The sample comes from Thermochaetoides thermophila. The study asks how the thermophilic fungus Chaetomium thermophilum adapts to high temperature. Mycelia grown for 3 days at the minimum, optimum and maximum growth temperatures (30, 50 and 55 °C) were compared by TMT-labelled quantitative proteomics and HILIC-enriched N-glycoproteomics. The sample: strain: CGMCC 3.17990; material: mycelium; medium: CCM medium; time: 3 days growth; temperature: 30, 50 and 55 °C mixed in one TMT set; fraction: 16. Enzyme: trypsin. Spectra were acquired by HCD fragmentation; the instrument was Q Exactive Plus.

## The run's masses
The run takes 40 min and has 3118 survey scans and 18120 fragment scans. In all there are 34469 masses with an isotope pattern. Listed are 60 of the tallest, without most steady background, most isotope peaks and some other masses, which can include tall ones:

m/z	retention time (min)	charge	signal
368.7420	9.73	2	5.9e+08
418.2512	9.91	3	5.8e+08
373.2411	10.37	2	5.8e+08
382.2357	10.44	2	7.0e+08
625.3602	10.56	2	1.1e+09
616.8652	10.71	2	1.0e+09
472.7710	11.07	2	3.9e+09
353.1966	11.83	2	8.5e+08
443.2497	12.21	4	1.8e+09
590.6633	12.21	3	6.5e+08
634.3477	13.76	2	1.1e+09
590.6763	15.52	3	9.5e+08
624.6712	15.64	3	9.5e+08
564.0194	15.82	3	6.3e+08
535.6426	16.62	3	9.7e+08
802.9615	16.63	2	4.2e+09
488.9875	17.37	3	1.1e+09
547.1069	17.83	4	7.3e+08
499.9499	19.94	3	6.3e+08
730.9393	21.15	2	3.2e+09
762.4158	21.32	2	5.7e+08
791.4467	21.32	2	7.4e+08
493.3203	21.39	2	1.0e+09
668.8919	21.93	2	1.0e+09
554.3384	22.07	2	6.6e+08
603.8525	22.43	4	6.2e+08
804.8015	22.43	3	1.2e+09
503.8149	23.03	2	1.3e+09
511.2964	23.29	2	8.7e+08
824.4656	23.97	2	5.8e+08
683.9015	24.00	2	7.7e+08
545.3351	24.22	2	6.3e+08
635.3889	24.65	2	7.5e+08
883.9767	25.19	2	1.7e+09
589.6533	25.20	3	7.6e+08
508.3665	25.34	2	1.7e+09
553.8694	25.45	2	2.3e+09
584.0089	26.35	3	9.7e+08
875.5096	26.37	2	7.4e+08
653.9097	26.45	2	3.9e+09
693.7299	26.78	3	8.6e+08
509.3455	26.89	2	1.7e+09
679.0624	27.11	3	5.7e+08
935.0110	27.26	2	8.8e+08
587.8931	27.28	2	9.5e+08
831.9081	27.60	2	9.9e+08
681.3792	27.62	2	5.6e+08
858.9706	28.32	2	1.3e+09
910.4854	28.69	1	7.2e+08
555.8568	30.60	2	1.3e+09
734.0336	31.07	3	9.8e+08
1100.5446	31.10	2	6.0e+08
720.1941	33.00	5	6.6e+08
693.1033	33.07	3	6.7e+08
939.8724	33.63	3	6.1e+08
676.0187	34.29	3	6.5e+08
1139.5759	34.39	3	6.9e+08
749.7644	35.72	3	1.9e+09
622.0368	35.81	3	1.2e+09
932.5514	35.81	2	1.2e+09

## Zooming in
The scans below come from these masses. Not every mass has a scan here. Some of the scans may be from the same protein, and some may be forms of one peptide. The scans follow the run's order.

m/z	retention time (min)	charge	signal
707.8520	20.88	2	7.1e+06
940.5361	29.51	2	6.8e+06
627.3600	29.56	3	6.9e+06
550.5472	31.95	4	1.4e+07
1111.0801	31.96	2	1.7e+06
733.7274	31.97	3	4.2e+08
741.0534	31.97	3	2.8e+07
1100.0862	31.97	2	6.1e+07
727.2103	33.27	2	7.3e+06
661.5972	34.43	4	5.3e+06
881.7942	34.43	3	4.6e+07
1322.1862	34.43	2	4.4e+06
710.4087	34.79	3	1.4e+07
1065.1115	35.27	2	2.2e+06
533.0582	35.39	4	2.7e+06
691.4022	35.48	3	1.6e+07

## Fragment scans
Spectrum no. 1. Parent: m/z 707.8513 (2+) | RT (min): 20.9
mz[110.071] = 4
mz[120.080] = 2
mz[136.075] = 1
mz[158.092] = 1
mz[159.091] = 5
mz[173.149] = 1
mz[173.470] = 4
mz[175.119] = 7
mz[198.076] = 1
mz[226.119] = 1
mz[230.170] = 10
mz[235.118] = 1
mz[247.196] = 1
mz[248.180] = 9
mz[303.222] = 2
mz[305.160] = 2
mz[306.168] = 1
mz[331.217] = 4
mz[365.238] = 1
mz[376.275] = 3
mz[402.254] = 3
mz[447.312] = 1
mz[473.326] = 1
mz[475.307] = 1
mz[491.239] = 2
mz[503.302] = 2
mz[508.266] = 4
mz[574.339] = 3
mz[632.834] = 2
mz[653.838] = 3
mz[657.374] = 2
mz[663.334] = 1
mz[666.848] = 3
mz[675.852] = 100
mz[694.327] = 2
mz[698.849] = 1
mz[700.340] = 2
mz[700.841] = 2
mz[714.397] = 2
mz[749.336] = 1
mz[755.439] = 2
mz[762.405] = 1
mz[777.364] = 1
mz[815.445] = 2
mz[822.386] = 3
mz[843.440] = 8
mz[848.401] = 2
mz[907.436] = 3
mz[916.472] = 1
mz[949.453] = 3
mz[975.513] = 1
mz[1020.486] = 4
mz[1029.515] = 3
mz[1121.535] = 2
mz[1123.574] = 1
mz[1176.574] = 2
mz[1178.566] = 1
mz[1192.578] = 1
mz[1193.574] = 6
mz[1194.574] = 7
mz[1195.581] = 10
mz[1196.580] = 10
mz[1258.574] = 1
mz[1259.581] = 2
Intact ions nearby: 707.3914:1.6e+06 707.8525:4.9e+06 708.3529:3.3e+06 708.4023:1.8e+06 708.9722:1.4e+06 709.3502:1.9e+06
Ranking:
* [TMT6plex]-TATAM[Oxidation]GEWFR, 90%
From: ATP synthase subunit alpha (CTHT_0073120, G0SHR7, Chaetomium thermophilum)
Peak labels: 675.852 = prec-CH4SO²⁺ | 230.170 = whole tag | 843.440 = b7-CH4SO | 175.119 = y1 | 159.091 = imm(W) | 508.266 = y3 | 331.217 = b1 | 1020.486 = y9-CH4SO | 907.436 = b7 | 574.339 = b4 | 1029.515 = b8-CH4SO | 402.254 = b2 | 949.453 = y8-CH4SO | 305.160 = y2-NH3 | 694.327 = y5 | 491.239 = y3-NH3 | 120.080 = imm(F) | 303.222 = a1 | 503.302 = b3 | 657.374 = b5-CH4SO | 848.401 = y7-CH4SO | 714.397 = b6-CH4SO | 777.364 = y6-CH4SO | 475.307 = a3 | 698.849 = prec-H2O²⁺ | 158.092 = y1-NH3

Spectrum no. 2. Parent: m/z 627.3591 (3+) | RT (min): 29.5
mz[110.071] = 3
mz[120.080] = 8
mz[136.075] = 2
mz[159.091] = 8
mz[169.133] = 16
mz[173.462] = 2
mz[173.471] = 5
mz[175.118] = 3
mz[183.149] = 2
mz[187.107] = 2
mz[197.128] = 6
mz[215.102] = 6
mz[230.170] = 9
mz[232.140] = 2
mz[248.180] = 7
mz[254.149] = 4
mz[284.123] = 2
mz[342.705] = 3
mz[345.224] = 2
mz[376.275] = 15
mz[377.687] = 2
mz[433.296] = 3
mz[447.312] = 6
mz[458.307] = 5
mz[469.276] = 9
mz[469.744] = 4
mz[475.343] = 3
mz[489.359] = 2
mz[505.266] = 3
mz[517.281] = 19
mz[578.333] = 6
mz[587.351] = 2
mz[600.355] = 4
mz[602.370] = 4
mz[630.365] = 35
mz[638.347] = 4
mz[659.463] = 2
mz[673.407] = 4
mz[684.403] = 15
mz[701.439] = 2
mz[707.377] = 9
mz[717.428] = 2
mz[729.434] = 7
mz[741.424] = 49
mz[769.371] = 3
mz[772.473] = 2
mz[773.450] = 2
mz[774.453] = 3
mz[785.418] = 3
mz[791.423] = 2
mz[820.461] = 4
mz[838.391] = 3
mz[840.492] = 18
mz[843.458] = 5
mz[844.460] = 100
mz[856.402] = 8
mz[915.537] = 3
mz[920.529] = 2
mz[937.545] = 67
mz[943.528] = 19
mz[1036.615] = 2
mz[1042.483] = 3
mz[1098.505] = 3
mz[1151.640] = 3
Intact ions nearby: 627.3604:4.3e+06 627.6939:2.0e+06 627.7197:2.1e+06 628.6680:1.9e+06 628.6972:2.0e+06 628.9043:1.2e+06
Ranking:
* [TMT6plex]-TGEIVDVPVGPELLGR, 99%
From: ATP synthase subunit alpha (CTHT_0073120, G0SHR7, Chaetomium thermophilum)
Peak labels: 844.460 = b6 | 937.545 = y9 | 741.424 = y7 | 630.365 = b4 | 517.281 = b3 | 943.528 = b7 | 840.492 = y8 | 169.133 = int VP-CO | 684.403 = y6 | 469.276 = y9²⁺ | 230.170 = whole tag | 729.434 = b5 | 215.102 = int VD | 197.128 = int VP | 458.307 = y4 | 254.149 = int PVG | 602.370 = a4 | 175.118 = y1 | 342.705 = y6²⁺ | 1151.640 = y11 | 915.537 = a7 | 701.439 = a5 | 284.123 = int GPE | 232.140 = y2 | 187.107 = int VD-CO | 587.351 = y5 | 1036.615 = y10 | 345.224 = y3

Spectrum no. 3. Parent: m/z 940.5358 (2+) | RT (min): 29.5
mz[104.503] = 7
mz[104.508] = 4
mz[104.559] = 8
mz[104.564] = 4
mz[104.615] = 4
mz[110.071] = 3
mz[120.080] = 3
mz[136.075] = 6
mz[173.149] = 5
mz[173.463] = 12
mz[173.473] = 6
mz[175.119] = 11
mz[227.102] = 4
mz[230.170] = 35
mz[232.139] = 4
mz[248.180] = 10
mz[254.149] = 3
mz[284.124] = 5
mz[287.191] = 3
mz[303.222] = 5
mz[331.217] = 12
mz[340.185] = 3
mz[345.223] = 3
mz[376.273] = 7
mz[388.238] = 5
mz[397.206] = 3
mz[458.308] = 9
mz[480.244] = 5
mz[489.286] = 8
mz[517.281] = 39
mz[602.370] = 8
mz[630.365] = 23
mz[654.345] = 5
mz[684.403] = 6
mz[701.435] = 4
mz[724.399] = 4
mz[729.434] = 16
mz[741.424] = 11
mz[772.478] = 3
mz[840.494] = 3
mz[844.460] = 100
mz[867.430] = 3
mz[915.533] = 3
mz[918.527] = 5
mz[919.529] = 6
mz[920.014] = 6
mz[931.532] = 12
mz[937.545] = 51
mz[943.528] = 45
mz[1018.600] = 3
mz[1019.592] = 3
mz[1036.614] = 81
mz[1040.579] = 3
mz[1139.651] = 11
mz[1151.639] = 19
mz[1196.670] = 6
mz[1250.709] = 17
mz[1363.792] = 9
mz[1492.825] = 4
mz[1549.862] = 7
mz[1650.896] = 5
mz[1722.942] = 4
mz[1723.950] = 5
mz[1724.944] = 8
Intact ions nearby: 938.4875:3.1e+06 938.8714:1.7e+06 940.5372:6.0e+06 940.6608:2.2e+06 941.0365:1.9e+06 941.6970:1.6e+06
The same neutral mass as scan 2, at another charge and at about the same time. Shared peaks include that scan's y3, y4, y6, y7, y8, y9, y10 and y11.
Ranking:
* [TMT6plex]-TGEIVDVPVGPELLGR, 99%
From: ATP synthase subunit alpha (CTHT_0073120, G0SHR7, Chaetomium thermophilum)
Peak labels: 844.460 = b6 | 1036.614 = y10 | 937.545 = y9 | 943.528 = b7 | 517.281 = b3 | 230.170 = whole tag | 630.365 = b4 | 1151.639 = y11 | 1250.709 = y12 | 729.434 = b5 | 931.532 = prec-H2O²⁺ | 331.217 = b1 | 175.119 = y1 | 1139.651 = b9 | 741.424 = y7 | 458.308 = y4 | 1363.792 = y13 | 489.286 = a3 | 602.370 = a4 | 1549.862 = y15 | 1196.670 = b10 | 919.529 = y9-H2O | 684.403 = y6 | 480.244 = int PVGPE | 303.222 = a1 | 284.124 = int GPE | 388.238 = b2 | 724.399 = y7-NH3 | 227.102 = int PE | 1492.825 = y14 | 232.139 = y2 | 701.435 = a5 | 1040.579 = b8 | 1019.592 = y10-NH3 | 340.185 = int PEL | 345.223 = y3 | 397.206 = int GPEL | 840.494 = y8 | 1018.600 = y10-H2O | 254.149 = int PVG | 915.533 = a7

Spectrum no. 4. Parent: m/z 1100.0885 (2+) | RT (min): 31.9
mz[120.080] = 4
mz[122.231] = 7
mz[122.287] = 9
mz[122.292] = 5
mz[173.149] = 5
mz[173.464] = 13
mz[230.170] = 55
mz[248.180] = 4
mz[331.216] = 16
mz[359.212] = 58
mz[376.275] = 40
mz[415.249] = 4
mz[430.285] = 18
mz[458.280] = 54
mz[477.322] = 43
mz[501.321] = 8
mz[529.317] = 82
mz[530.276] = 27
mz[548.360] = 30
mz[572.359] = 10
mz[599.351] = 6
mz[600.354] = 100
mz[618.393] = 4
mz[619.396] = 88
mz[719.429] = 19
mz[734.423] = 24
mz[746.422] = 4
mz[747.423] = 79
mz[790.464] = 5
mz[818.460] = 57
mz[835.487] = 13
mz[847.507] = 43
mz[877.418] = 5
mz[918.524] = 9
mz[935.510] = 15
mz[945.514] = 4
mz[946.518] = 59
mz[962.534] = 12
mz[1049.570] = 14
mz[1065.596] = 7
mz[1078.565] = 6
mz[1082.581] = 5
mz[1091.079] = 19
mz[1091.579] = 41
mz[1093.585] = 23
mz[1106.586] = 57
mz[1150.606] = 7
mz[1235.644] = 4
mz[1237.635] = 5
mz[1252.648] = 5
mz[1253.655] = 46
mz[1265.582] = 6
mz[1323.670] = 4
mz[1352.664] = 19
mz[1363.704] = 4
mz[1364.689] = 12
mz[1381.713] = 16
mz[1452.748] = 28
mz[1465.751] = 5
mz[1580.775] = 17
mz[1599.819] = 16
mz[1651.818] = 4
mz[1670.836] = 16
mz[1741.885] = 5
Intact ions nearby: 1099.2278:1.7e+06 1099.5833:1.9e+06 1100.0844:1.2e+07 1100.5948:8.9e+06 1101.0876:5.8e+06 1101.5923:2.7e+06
Ranking:
* [TMT6plex]-EVAAFAQFGSDLDAATK[TMT6plex], 99%
From: ATP synthase subunit alpha (CTHT_0073120, G0SHR7, Chaetomium thermophilum)
Peak labels: 600.354 = b4 | 619.396 = y4 | 529.317 = b3 | 747.423 = b5 | 946.518 = b7 | 359.212 = b1 | 1106.586 = y9 | 818.460 = b6 | 230.170 = whole tag | 458.280 = b2 | 1253.655 = y10 | 847.507 = y6 | 477.322 = y2 | 1091.579 = prec-NH3²⁺ | 376.275 = y1 | 548.360 = y3 | 1452.748 = y12 | 734.423 = y5 | 1093.585 = b8 | 719.429 = a5 | 1091.079 = prec-H2O²⁺ | 1352.664 = b11 | 430.285 = a2 | 1580.775 = b13 | 331.216 = a1 | 1381.713 = y11 | 1599.819 = y13 | 1049.570 = y8 | 1364.689 = y11-NH3 | 962.534 = y7 | 572.359 = a4 | 918.524 = a7 | 501.321 = a3 | 1150.606 = b9 | 1065.596 = a8 | 1741.885 = y15 | 1465.751 = b12 | 790.464 = a6 | 1237.635 = b10 | 1363.704 = y11-H2O | 945.514 = y7-NH3 | 120.080 = imm(F) | 1651.818 = b14 | 1235.644 = y10-H2O

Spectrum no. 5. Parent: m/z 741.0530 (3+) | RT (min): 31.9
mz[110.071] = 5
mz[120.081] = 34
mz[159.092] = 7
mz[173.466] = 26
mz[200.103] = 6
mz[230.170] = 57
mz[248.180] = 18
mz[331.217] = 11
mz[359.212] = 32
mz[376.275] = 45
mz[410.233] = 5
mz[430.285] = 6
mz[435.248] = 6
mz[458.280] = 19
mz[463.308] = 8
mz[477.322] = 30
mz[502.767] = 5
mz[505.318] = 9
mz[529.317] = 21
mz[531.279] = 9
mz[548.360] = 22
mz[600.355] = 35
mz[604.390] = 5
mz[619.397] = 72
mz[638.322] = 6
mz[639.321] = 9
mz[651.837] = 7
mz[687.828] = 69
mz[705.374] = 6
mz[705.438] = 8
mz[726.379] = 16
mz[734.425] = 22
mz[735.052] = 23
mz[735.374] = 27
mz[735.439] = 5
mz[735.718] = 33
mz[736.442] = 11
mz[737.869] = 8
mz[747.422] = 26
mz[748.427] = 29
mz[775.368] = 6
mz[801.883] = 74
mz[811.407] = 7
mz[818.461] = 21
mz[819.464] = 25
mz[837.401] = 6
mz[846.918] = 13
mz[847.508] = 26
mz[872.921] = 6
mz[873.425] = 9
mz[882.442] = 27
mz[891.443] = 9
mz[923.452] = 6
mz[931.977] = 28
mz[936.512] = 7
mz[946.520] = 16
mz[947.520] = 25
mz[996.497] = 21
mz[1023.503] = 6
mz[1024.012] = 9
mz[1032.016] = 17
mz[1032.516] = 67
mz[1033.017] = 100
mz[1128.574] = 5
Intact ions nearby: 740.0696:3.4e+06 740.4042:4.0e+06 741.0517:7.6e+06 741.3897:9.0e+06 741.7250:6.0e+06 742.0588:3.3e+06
Against scan 4, this peptide measures about 21.97 Da heavier. The peaks in common include scan 4's b6, b7, y1, y2, y3, y4, y5 and y6. Shifted by that mass: scan 4's y9 to 1128.574.
Ranking:
* [TMT6plex]-EVAAFAQFGSDLDAATK[TMT6plex] and a sodium ion in place of a proton (+21.982 Da), position not fixed by the fragments, 90%
From: ATP synthase subunit alpha (CTHT_0073120, G0SHR7, Chaetomium thermophilum)
Peak labels: 619.397 = y4 | 230.170 = whole tag | 376.275 = y1 | 600.355 = b4 | 120.081 = imm(F) | 359.212 = b1 | 477.322 = y2 | 931.977 = y16²⁺ | 735.374 = prec-NH3³⁺ | 882.442 = y15²⁺ | 847.508 = y6 | 747.422 = b5 | 735.052 = prec-H2O³⁺ | 734.425 = y5 | 548.360 = y3 | 529.317 = b3 | 818.461 = b6 | 458.280 = b2 | 946.520 = b7 | 846.918 = y14²⁺ | 331.217 = a1 | 737.869 = y12²⁺ | 811.407 = y13²⁺ | 200.103 = int AQ | 430.285 = a2 | 638.322 = y10²⁺ | 1128.574 = y9

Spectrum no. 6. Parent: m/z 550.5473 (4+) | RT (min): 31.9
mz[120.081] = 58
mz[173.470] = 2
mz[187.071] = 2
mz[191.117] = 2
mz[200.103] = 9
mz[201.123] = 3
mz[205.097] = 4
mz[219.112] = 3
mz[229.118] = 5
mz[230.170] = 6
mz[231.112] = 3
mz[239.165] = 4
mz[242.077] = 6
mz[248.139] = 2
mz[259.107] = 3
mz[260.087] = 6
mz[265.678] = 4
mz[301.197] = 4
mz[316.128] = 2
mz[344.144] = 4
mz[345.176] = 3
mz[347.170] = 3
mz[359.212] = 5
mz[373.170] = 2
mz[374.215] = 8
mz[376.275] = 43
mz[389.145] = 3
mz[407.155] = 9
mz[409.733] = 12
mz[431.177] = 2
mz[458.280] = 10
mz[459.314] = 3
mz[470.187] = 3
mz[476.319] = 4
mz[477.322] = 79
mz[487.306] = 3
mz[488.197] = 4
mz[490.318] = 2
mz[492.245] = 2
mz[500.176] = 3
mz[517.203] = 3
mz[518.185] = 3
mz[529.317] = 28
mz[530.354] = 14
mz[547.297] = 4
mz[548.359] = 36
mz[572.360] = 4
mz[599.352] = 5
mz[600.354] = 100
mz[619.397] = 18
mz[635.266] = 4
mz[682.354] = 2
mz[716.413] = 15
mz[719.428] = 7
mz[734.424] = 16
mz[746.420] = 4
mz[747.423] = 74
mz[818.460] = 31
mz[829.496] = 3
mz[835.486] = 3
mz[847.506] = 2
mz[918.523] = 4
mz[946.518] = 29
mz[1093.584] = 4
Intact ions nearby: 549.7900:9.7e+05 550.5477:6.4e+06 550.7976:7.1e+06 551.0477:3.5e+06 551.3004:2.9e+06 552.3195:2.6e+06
The same neutral mass as scan 4, in a different charge state and at about the same time. Recurring here: scan 4's b7, b8, y1, y2, y3, y4, y5 and y6.
Ranking:
* [TMT6plex]-EVAAFAQFGSDLDAATK[TMT6plex], 99%
From: ATP synthase subunit alpha (CTHT_0073120, G0SHR7, Chaetomium thermophilum)
Peak labels: 600.354 = b4 | 477.322 = y2 | 747.423 = b5 | 120.081 = imm(F) | 376.275 = y1 | 548.359 = y3 | 818.460 = b6 | 946.518 = b7 | 529.317 = b3 | 619.397 = y4 | 734.424 = y5 | 716.413 = y5-H2O | 530.354 = y3-H2O | 458.280 = b2 | 407.155 = int FGSD | 200.103 = int AQ | 719.428 = a5 | 230.170 = whole tag | 260.087 = int GSD | 242.077 = int GSD-H2O | 359.212 = b1 | 229.118 = int DL | 572.360 = a4 | 239.165 = y2²⁺ | 1093.584 = b8 | 344.144 = int DLD | 265.678 = y3-H2O²⁺ | 301.197 = y4-H2O²⁺ | 205.097 = int FG | 918.523 = a7 | 347.170 = int FAQ | 201.123 = int DL-CO | 829.496 = y6-H2O | 219.112 = int AF | 459.314 = y2-H2O | 431.177 = int SDLD | 373.170 = int GSDL | 682.354 = y11-H2O²⁺ | 847.506 = y6 | 187.071 = int DA | 191.117 = int AF-CO

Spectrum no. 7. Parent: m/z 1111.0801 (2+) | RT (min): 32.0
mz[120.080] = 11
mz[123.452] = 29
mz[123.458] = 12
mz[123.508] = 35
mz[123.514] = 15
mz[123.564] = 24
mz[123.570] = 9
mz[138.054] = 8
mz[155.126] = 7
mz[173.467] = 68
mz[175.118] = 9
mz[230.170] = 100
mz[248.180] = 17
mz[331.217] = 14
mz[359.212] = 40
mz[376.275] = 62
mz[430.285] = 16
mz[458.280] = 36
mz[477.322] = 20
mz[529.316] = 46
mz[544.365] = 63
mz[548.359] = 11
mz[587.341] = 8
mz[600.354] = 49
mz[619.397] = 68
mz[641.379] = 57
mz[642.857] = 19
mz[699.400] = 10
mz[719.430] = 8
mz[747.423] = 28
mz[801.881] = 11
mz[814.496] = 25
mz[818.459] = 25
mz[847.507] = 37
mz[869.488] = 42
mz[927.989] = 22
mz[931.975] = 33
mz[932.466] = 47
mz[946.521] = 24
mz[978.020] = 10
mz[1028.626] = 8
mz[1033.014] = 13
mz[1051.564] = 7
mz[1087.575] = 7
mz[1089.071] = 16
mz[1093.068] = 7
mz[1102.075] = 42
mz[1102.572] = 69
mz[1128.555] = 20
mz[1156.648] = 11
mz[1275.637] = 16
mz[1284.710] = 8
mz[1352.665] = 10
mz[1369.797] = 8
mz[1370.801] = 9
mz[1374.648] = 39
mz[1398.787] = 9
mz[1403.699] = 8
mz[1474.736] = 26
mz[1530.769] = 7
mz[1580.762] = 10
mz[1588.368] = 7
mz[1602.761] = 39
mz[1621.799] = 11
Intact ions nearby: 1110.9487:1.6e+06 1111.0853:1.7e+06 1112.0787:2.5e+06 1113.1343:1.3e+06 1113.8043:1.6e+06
The same neutral mass as scan 5, in a different charge state and at about the same time. Recurring here: that scan's b6, b7, y1, y2, y3, y4, y6 and y16²⁺.
Ranking:
* [TMT6plex]-EVAAFAQFGSDLDAATK[TMT6plex] with a sodium ion in place of a proton (+21.982 Da); the site is not settled, 90%
From: ATP synthase subunit alpha (CTHT_0073120, G0SHR7, Chaetomium thermophilum)
Peak labels: 230.170 = whole tag | 1102.572 = prec-NH3²⁺ | 619.397 = y4 | 376.275 = y1 | 600.354 = b4 | 529.316 = b3 | 1102.075 = prec-H2O²⁺ | 359.212 = b1 | 1602.761 = b13 | 1374.648 = b11 | 847.507 = y6 | 458.280 = b2 | 931.975 = y16²⁺ | 747.423 = b5 | 1474.736 = y12 | 818.459 = b6 | 946.521 = b7 | 477.322 = y2 | 1275.637 = y10 | 430.285 = a2 | 331.217 = a1 | 548.359 = y3 | 1621.799 = y13 | 120.080 = imm(F) | 719.430 = a5 | 1403.699 = y11

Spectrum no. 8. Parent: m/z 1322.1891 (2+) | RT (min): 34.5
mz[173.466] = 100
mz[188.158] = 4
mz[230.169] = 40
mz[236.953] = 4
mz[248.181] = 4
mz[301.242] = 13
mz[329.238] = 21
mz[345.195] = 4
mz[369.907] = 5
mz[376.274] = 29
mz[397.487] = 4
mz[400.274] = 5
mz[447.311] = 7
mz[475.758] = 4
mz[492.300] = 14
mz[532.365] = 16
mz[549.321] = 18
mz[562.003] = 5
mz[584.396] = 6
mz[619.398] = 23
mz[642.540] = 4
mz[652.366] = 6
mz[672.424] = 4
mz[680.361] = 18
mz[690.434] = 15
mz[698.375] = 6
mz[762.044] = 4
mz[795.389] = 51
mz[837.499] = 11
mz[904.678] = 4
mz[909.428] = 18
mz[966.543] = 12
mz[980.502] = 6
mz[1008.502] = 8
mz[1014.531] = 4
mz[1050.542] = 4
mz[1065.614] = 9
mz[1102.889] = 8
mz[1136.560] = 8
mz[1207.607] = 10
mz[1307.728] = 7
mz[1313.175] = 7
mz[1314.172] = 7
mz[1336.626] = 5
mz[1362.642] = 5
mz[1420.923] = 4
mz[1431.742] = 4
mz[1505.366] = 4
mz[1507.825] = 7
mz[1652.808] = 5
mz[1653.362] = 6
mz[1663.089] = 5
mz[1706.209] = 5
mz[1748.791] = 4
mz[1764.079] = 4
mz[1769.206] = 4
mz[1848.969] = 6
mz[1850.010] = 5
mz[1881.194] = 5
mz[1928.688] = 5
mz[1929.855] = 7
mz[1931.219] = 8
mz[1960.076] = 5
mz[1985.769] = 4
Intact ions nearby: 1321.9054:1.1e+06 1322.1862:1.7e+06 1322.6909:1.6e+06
Ranking:
* [TMT6plex]-VYGMN[Deamidated]NVQAEELVEFASGVK[TMT6plex], 98%
From: ATP synthase subunit alpha (CTHT_0073120, G0SHR7, Chaetomium thermophilum)
Peak labels: 795.389 = b5 | 230.169 = whole tag | 376.274 = y1 | 619.398 = y4 | 329.238 = b1 | 549.321 = b3 | 909.428 = b6 | 680.361 = b4 | 532.365 = y3 | 690.434 = y5 | 492.300 = b2 | 301.242 = a1 | 966.543 = y7 | 837.499 = y6 | 1207.607 = b9 | 1065.614 = y8 | 1136.560 = b8 | 1008.502 = b7 | 1307.728 = y10 | 1313.175 = prec-H2O²⁺ | 1507.825 = y12 | 652.366 = a4 | 1848.969 = y15 | 980.502 = a7 | 1336.626 = b10 | 672.424 = y5-H2O

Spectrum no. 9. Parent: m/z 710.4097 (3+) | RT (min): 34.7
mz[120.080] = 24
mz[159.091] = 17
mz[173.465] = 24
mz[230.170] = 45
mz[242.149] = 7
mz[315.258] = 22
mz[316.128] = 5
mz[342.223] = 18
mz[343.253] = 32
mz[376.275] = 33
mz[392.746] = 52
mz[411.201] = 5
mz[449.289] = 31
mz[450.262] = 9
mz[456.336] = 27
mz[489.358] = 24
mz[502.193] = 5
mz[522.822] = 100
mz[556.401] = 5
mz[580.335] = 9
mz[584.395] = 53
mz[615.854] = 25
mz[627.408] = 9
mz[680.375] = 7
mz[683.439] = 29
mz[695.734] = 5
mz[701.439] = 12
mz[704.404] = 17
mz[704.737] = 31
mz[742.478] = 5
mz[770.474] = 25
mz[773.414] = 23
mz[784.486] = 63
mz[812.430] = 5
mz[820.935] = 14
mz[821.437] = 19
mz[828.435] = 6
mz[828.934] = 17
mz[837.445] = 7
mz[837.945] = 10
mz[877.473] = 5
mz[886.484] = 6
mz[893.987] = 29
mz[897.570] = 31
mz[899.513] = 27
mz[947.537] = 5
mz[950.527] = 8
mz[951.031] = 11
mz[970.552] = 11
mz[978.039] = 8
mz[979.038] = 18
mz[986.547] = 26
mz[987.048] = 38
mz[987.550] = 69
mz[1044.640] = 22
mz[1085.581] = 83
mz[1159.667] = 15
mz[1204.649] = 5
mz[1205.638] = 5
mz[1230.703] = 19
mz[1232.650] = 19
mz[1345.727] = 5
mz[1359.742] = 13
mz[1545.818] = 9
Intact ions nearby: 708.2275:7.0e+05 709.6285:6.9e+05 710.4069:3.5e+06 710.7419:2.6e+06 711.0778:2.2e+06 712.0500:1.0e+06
Ranking:
* [TMT6plex]-ILQWEADFLTH[Carbamidomethyl]LK[TMT6plex], 90%
From: ATP synthase subunit alpha (CTHT_0073120, G0SHR7, Chaetomium thermophilum)
Peak labels: 522.822 = y6²⁺ | 1085.581 = b7 | 784.486 = y4 | 584.395 = b3 | 392.746 = y4²⁺ | 230.170 = whole tag | 376.275 = y1 | 343.253 = b1 | 897.570 = y5 | 704.737 = prec-NH3³⁺ | 449.289 = y5²⁺ | 893.987 = y12²⁺ | 683.439 = y3 | 899.513 = b5 | 456.336 = b2 | 770.474 = b4 | 615.854 = y8²⁺ | 489.358 = y2 | 120.080 = imm(F) | 773.414 = y10²⁺ | 315.258 = a1 | 1044.640 = y6 | 821.437 = b11²⁺ 13C | 1232.650 = b8 | 1230.703 = y8 | 342.223 = y3²⁺ | 704.404 = prec-H2O³⁺ | 159.091 = imm(W) | 828.934 = y11-NH3²⁺ | 1159.667 = y7 | 820.935 = b11²⁺ | 1359.742 = y9 | 970.552 = b6 | 837.945 = y11²⁺ 13C | 580.335 = y7²⁺ | 1545.818 = y10 | 242.149 = int LQ | 837.445 = y11²⁺ | 680.375 = y9²⁺ | 828.435 = y11-H2O²⁺ | 1345.727 = b9 | 877.473 = b12²⁺ | 1204.649 = a8 | 316.128 = int WE | 742.478 = a4 | 502.193 = int WEAD | 556.401 = a3

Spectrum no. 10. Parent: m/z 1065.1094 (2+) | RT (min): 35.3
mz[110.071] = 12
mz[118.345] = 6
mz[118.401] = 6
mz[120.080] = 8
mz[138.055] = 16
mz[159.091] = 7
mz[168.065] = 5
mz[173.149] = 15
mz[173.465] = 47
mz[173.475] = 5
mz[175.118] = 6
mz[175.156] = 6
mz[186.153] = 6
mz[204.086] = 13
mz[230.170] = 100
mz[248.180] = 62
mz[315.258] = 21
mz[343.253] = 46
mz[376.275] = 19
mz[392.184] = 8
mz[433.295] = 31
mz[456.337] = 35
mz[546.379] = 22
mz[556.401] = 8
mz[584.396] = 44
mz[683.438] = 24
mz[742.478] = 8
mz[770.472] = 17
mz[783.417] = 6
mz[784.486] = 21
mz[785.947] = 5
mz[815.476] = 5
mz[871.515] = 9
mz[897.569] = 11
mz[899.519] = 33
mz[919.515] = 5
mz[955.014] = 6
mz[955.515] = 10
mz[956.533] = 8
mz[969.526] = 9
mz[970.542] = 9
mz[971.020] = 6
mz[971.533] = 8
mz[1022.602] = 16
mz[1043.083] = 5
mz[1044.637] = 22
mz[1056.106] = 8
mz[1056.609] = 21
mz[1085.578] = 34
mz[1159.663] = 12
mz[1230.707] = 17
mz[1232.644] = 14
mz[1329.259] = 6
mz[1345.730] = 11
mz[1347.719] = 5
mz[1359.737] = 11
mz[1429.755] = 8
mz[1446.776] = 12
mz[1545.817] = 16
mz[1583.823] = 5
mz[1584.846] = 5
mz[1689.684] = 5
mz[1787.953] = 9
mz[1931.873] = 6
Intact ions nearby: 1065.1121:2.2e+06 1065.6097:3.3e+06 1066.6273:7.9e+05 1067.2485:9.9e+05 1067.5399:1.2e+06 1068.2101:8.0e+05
The same neutral mass and time as scan 9, whose y3, y4, y5, y6, y7, y8, y9 and y10 recur. So this is probably the same peptide, although on its own this scan gives no match.
Ranking: no reliable match

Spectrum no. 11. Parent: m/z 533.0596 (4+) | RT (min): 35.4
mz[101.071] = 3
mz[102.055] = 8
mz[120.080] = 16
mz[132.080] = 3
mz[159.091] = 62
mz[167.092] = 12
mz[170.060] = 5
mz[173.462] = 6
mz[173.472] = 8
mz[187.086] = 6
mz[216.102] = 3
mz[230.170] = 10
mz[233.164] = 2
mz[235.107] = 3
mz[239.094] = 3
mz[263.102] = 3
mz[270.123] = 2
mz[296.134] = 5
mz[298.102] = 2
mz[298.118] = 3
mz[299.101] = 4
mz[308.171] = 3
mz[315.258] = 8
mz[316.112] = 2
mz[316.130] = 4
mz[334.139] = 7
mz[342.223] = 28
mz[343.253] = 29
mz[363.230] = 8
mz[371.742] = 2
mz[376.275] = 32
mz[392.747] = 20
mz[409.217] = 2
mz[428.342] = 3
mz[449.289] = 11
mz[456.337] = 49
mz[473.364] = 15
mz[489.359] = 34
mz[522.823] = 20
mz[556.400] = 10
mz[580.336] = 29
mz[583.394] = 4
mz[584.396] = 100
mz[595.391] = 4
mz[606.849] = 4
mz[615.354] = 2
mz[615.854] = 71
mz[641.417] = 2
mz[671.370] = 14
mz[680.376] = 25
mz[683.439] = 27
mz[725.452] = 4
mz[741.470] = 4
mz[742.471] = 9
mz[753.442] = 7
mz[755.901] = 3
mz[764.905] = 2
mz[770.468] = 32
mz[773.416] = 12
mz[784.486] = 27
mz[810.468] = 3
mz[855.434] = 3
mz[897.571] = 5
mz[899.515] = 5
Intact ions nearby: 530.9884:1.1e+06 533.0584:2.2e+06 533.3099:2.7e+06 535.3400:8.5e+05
The same neutral mass as scan 9, at another charge. The peaks in common include scan 9's y4²⁺, y5, y5²⁺, y6²⁺, y7²⁺, y8²⁺, y9²⁺ and y10²⁺.
Ranking:
* [TMT6plex]-ILQWEADFLTH[Carbamidomethyl]LK[TMT6plex], 90%
From: ATP synthase subunit alpha (CTHT_0073120, G0SHR7, Chaetomium thermophilum)
Peak labels: 584.396 = b3 | 615.854 = y8²⁺ | 159.091 = imm(W) | 456.337 = b2 | 489.359 = y2 | 376.275 = y1 | 770.468 = b4 | 343.253 = b1 | 580.336 = y7²⁺ | 342.223 = y3²⁺ | 784.486 = y4 | 683.439 = y3 | 680.376 = y9²⁺ | 392.747 = y4²⁺ | 522.823 = y6²⁺ | 120.080 = imm(F) | 671.370 = y9-H2O²⁺ | 773.416 = y10²⁺ | 449.289 = y5²⁺ | 230.170 = whole tag | 556.400 = a3 | 315.258 = a1 | 102.055 = imm(E) | 334.139 = int ADF | 753.442 = b4-NH3 | 296.134 = int TH[Carbamidomethyl] | 897.571 = y5 | 899.515 = b5 | 316.130 = int WE | 606.849 = y8-H2O²⁺ | 263.102 = int DF | 101.071 = imm(Q) | 308.171 = int H[Carbamidomethyl]L | 428.342 = a2 | 298.118 = int WE-H2O | 235.107 = int DF-CO | 764.905 = y10-NH3²⁺ | 409.217 = int LTH[Carbamidomethyl] | 316.112 = int EAD | 298.102 = int EAD-H2O

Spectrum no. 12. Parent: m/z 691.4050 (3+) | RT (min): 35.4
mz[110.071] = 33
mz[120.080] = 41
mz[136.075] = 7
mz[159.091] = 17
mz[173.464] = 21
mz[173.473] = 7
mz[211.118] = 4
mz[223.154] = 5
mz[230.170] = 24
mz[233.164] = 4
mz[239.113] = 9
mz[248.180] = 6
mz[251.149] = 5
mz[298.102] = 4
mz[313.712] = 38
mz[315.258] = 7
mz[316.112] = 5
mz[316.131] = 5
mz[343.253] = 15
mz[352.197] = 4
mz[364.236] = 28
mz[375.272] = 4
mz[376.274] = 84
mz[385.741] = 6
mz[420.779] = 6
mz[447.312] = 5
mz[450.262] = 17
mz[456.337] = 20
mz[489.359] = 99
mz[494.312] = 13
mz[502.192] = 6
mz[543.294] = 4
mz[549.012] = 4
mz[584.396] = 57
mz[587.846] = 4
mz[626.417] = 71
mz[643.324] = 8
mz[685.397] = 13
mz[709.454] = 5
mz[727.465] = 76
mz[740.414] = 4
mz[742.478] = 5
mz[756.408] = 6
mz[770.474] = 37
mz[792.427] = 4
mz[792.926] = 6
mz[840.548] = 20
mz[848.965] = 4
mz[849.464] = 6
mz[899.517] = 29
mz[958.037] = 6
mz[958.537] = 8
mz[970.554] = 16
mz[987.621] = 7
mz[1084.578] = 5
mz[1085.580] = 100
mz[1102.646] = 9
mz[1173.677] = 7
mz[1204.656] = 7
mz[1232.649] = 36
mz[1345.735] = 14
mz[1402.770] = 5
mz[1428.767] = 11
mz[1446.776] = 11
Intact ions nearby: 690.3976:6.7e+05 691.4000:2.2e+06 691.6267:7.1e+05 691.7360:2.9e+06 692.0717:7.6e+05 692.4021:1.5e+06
Compared with scan 9, the neutral mass is about 57.01 Da lighter. Shared peaks include scan 9's b4, b5, b6, b7, b8, b9, y1 and y2. Shifted by that mass, divided by the ion's charge: scan 9's b11²⁺ to 792.427, b12²⁺ to 848.965, y3 to 626.417, y3²⁺ to 313.712, y4 to 727.465.
Ranking:
* [TMT6plex]-ILQWEADFLTHLK[TMT6plex], 99%
From: ATP synthase subunit alpha (CTHT_0073120, G0SHR7, Chaetomium thermophilum)
Peak labels: 1085.580 = b7 | 489.359 = y2 | 376.274 = y1 | 727.465 = y4 | 626.417 = y3 | 584.396 = b3 | 120.080 = imm(F) | 313.712 = y3²⁺ | 770.474 = b4 | 1232.649 = b8 | 110.071 = imm(H) | 899.517 = b5 | 364.236 = y4²⁺ | 230.170 = whole tag | 840.548 = y5 | 456.337 = b2 | 159.091 = imm(W) | 970.554 = b6 | 343.253 = b1 | 1345.735 = b9 | 685.397 = prec-H2O³⁺ | 494.312 = y6²⁺ | 1446.776 = b10 | 1428.767 = b10-H2O | 1102.646 = y7 | 239.113 = int TH | 987.621 = y6 | 1173.677 = y8 | 1204.656 = a8 | 315.258 = a1 | 502.192 = int WEAD | 420.779 = y5²⁺ | 792.926 = b11²⁺ 13C | 849.464 = b12²⁺ 13C | 709.454 = y4-H2O | 742.478 = a4 | 223.154 = int HL-CO | 251.149 = int HL | 316.112 = int EAD | 352.197 = int LTH | 211.118 = int TH-CO | 298.102 = int EAD-H2O | 848.965 = b12²⁺ | 792.427 = b11²⁺

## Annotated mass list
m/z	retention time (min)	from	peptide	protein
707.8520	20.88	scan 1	[TMT6plex]-TATAM[Oxidation]GEWFR	ATP synthase subunit alpha (G0SHR7)
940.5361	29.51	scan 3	[TMT6plex]-TGEIVDVPVGPELLGR	ATP synthase subunit alpha (G0SHR7)
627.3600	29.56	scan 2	[TMT6plex]-TGEIVDVPVGPELLGR	ATP synthase subunit alpha (G0SHR7)
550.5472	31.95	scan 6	[TMT6plex]-EVAAFAQFGSDLDAATK[TMT6plex]	ATP synthase subunit alpha (G0SHR7)
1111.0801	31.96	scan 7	[TMT6plex]-EVAAFAQFGSDLDAATK[TMT6plex] with a sodium ion in place of a proton (+21.982 Da) (unlocalised)	ATP synthase subunit alpha (G0SHR7)
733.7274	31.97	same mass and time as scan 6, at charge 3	[TMT6plex]-EVAAFAQFGSDLDAATK[TMT6plex]	ATP synthase subunit alpha (G0SHR7)
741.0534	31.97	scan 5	[TMT6plex]-EVAAFAQFGSDLDAATK[TMT6plex] + a sodium ion in place of a proton (+21.982 Da) (site open)	ATP synthase subunit alpha (G0SHR7)
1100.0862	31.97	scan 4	[TMT6plex]-EVAAFAQFGSDLDAATK[TMT6plex]	ATP synthase subunit alpha (G0SHR7)
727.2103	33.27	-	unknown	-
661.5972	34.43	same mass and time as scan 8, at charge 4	[TMT6plex]-VYGMN[Deamidated]NVQAEELVEFASGVK[TMT6plex]	ATP synthase subunit alpha (G0SHR7)
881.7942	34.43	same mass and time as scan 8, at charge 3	[TMT6plex]-VYGMN[Deamidated]NVQAEELVEFASGVK[TMT6plex]	ATP synthase subunit alpha (G0SHR7)
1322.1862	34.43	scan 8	[TMT6plex]-VYGMN[Deamidated]NVQAEELVEFASGVK[TMT6plex]	ATP synthase subunit alpha (G0SHR7)
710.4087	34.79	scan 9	[TMT6plex]-ILQWEADFLTH[Carbamidomethyl]LK[TMT6plex]	ATP synthase subunit alpha (G0SHR7)
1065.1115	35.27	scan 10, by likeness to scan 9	[TMT6plex]-ILQWEADFLTH[Carbamidomethyl]LK[TMT6plex]	ATP synthase subunit alpha (G0SHR7)
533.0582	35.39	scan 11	[TMT6plex]-ILQWEADFLTH[Carbamidomethyl]LK[TMT6plex]	ATP synthase subunit alpha (G0SHR7)
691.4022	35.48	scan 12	[TMT6plex]-ILQWEADFLTHLK[TMT6plex]	ATP synthase subunit alpha (G0SHR7)

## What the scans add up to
- Scans 1, 2, 3, 4, 5, 6, 7, 8, 9, 11 and 12: 5 peptides of ATP synthase subunit alpha (CTHT_0073120, G0SHR7, Chaetomium thermophilum). These scans cover residues 82-101, 132-147, 290-299, 440-456 and 502-514 of its 552 residues.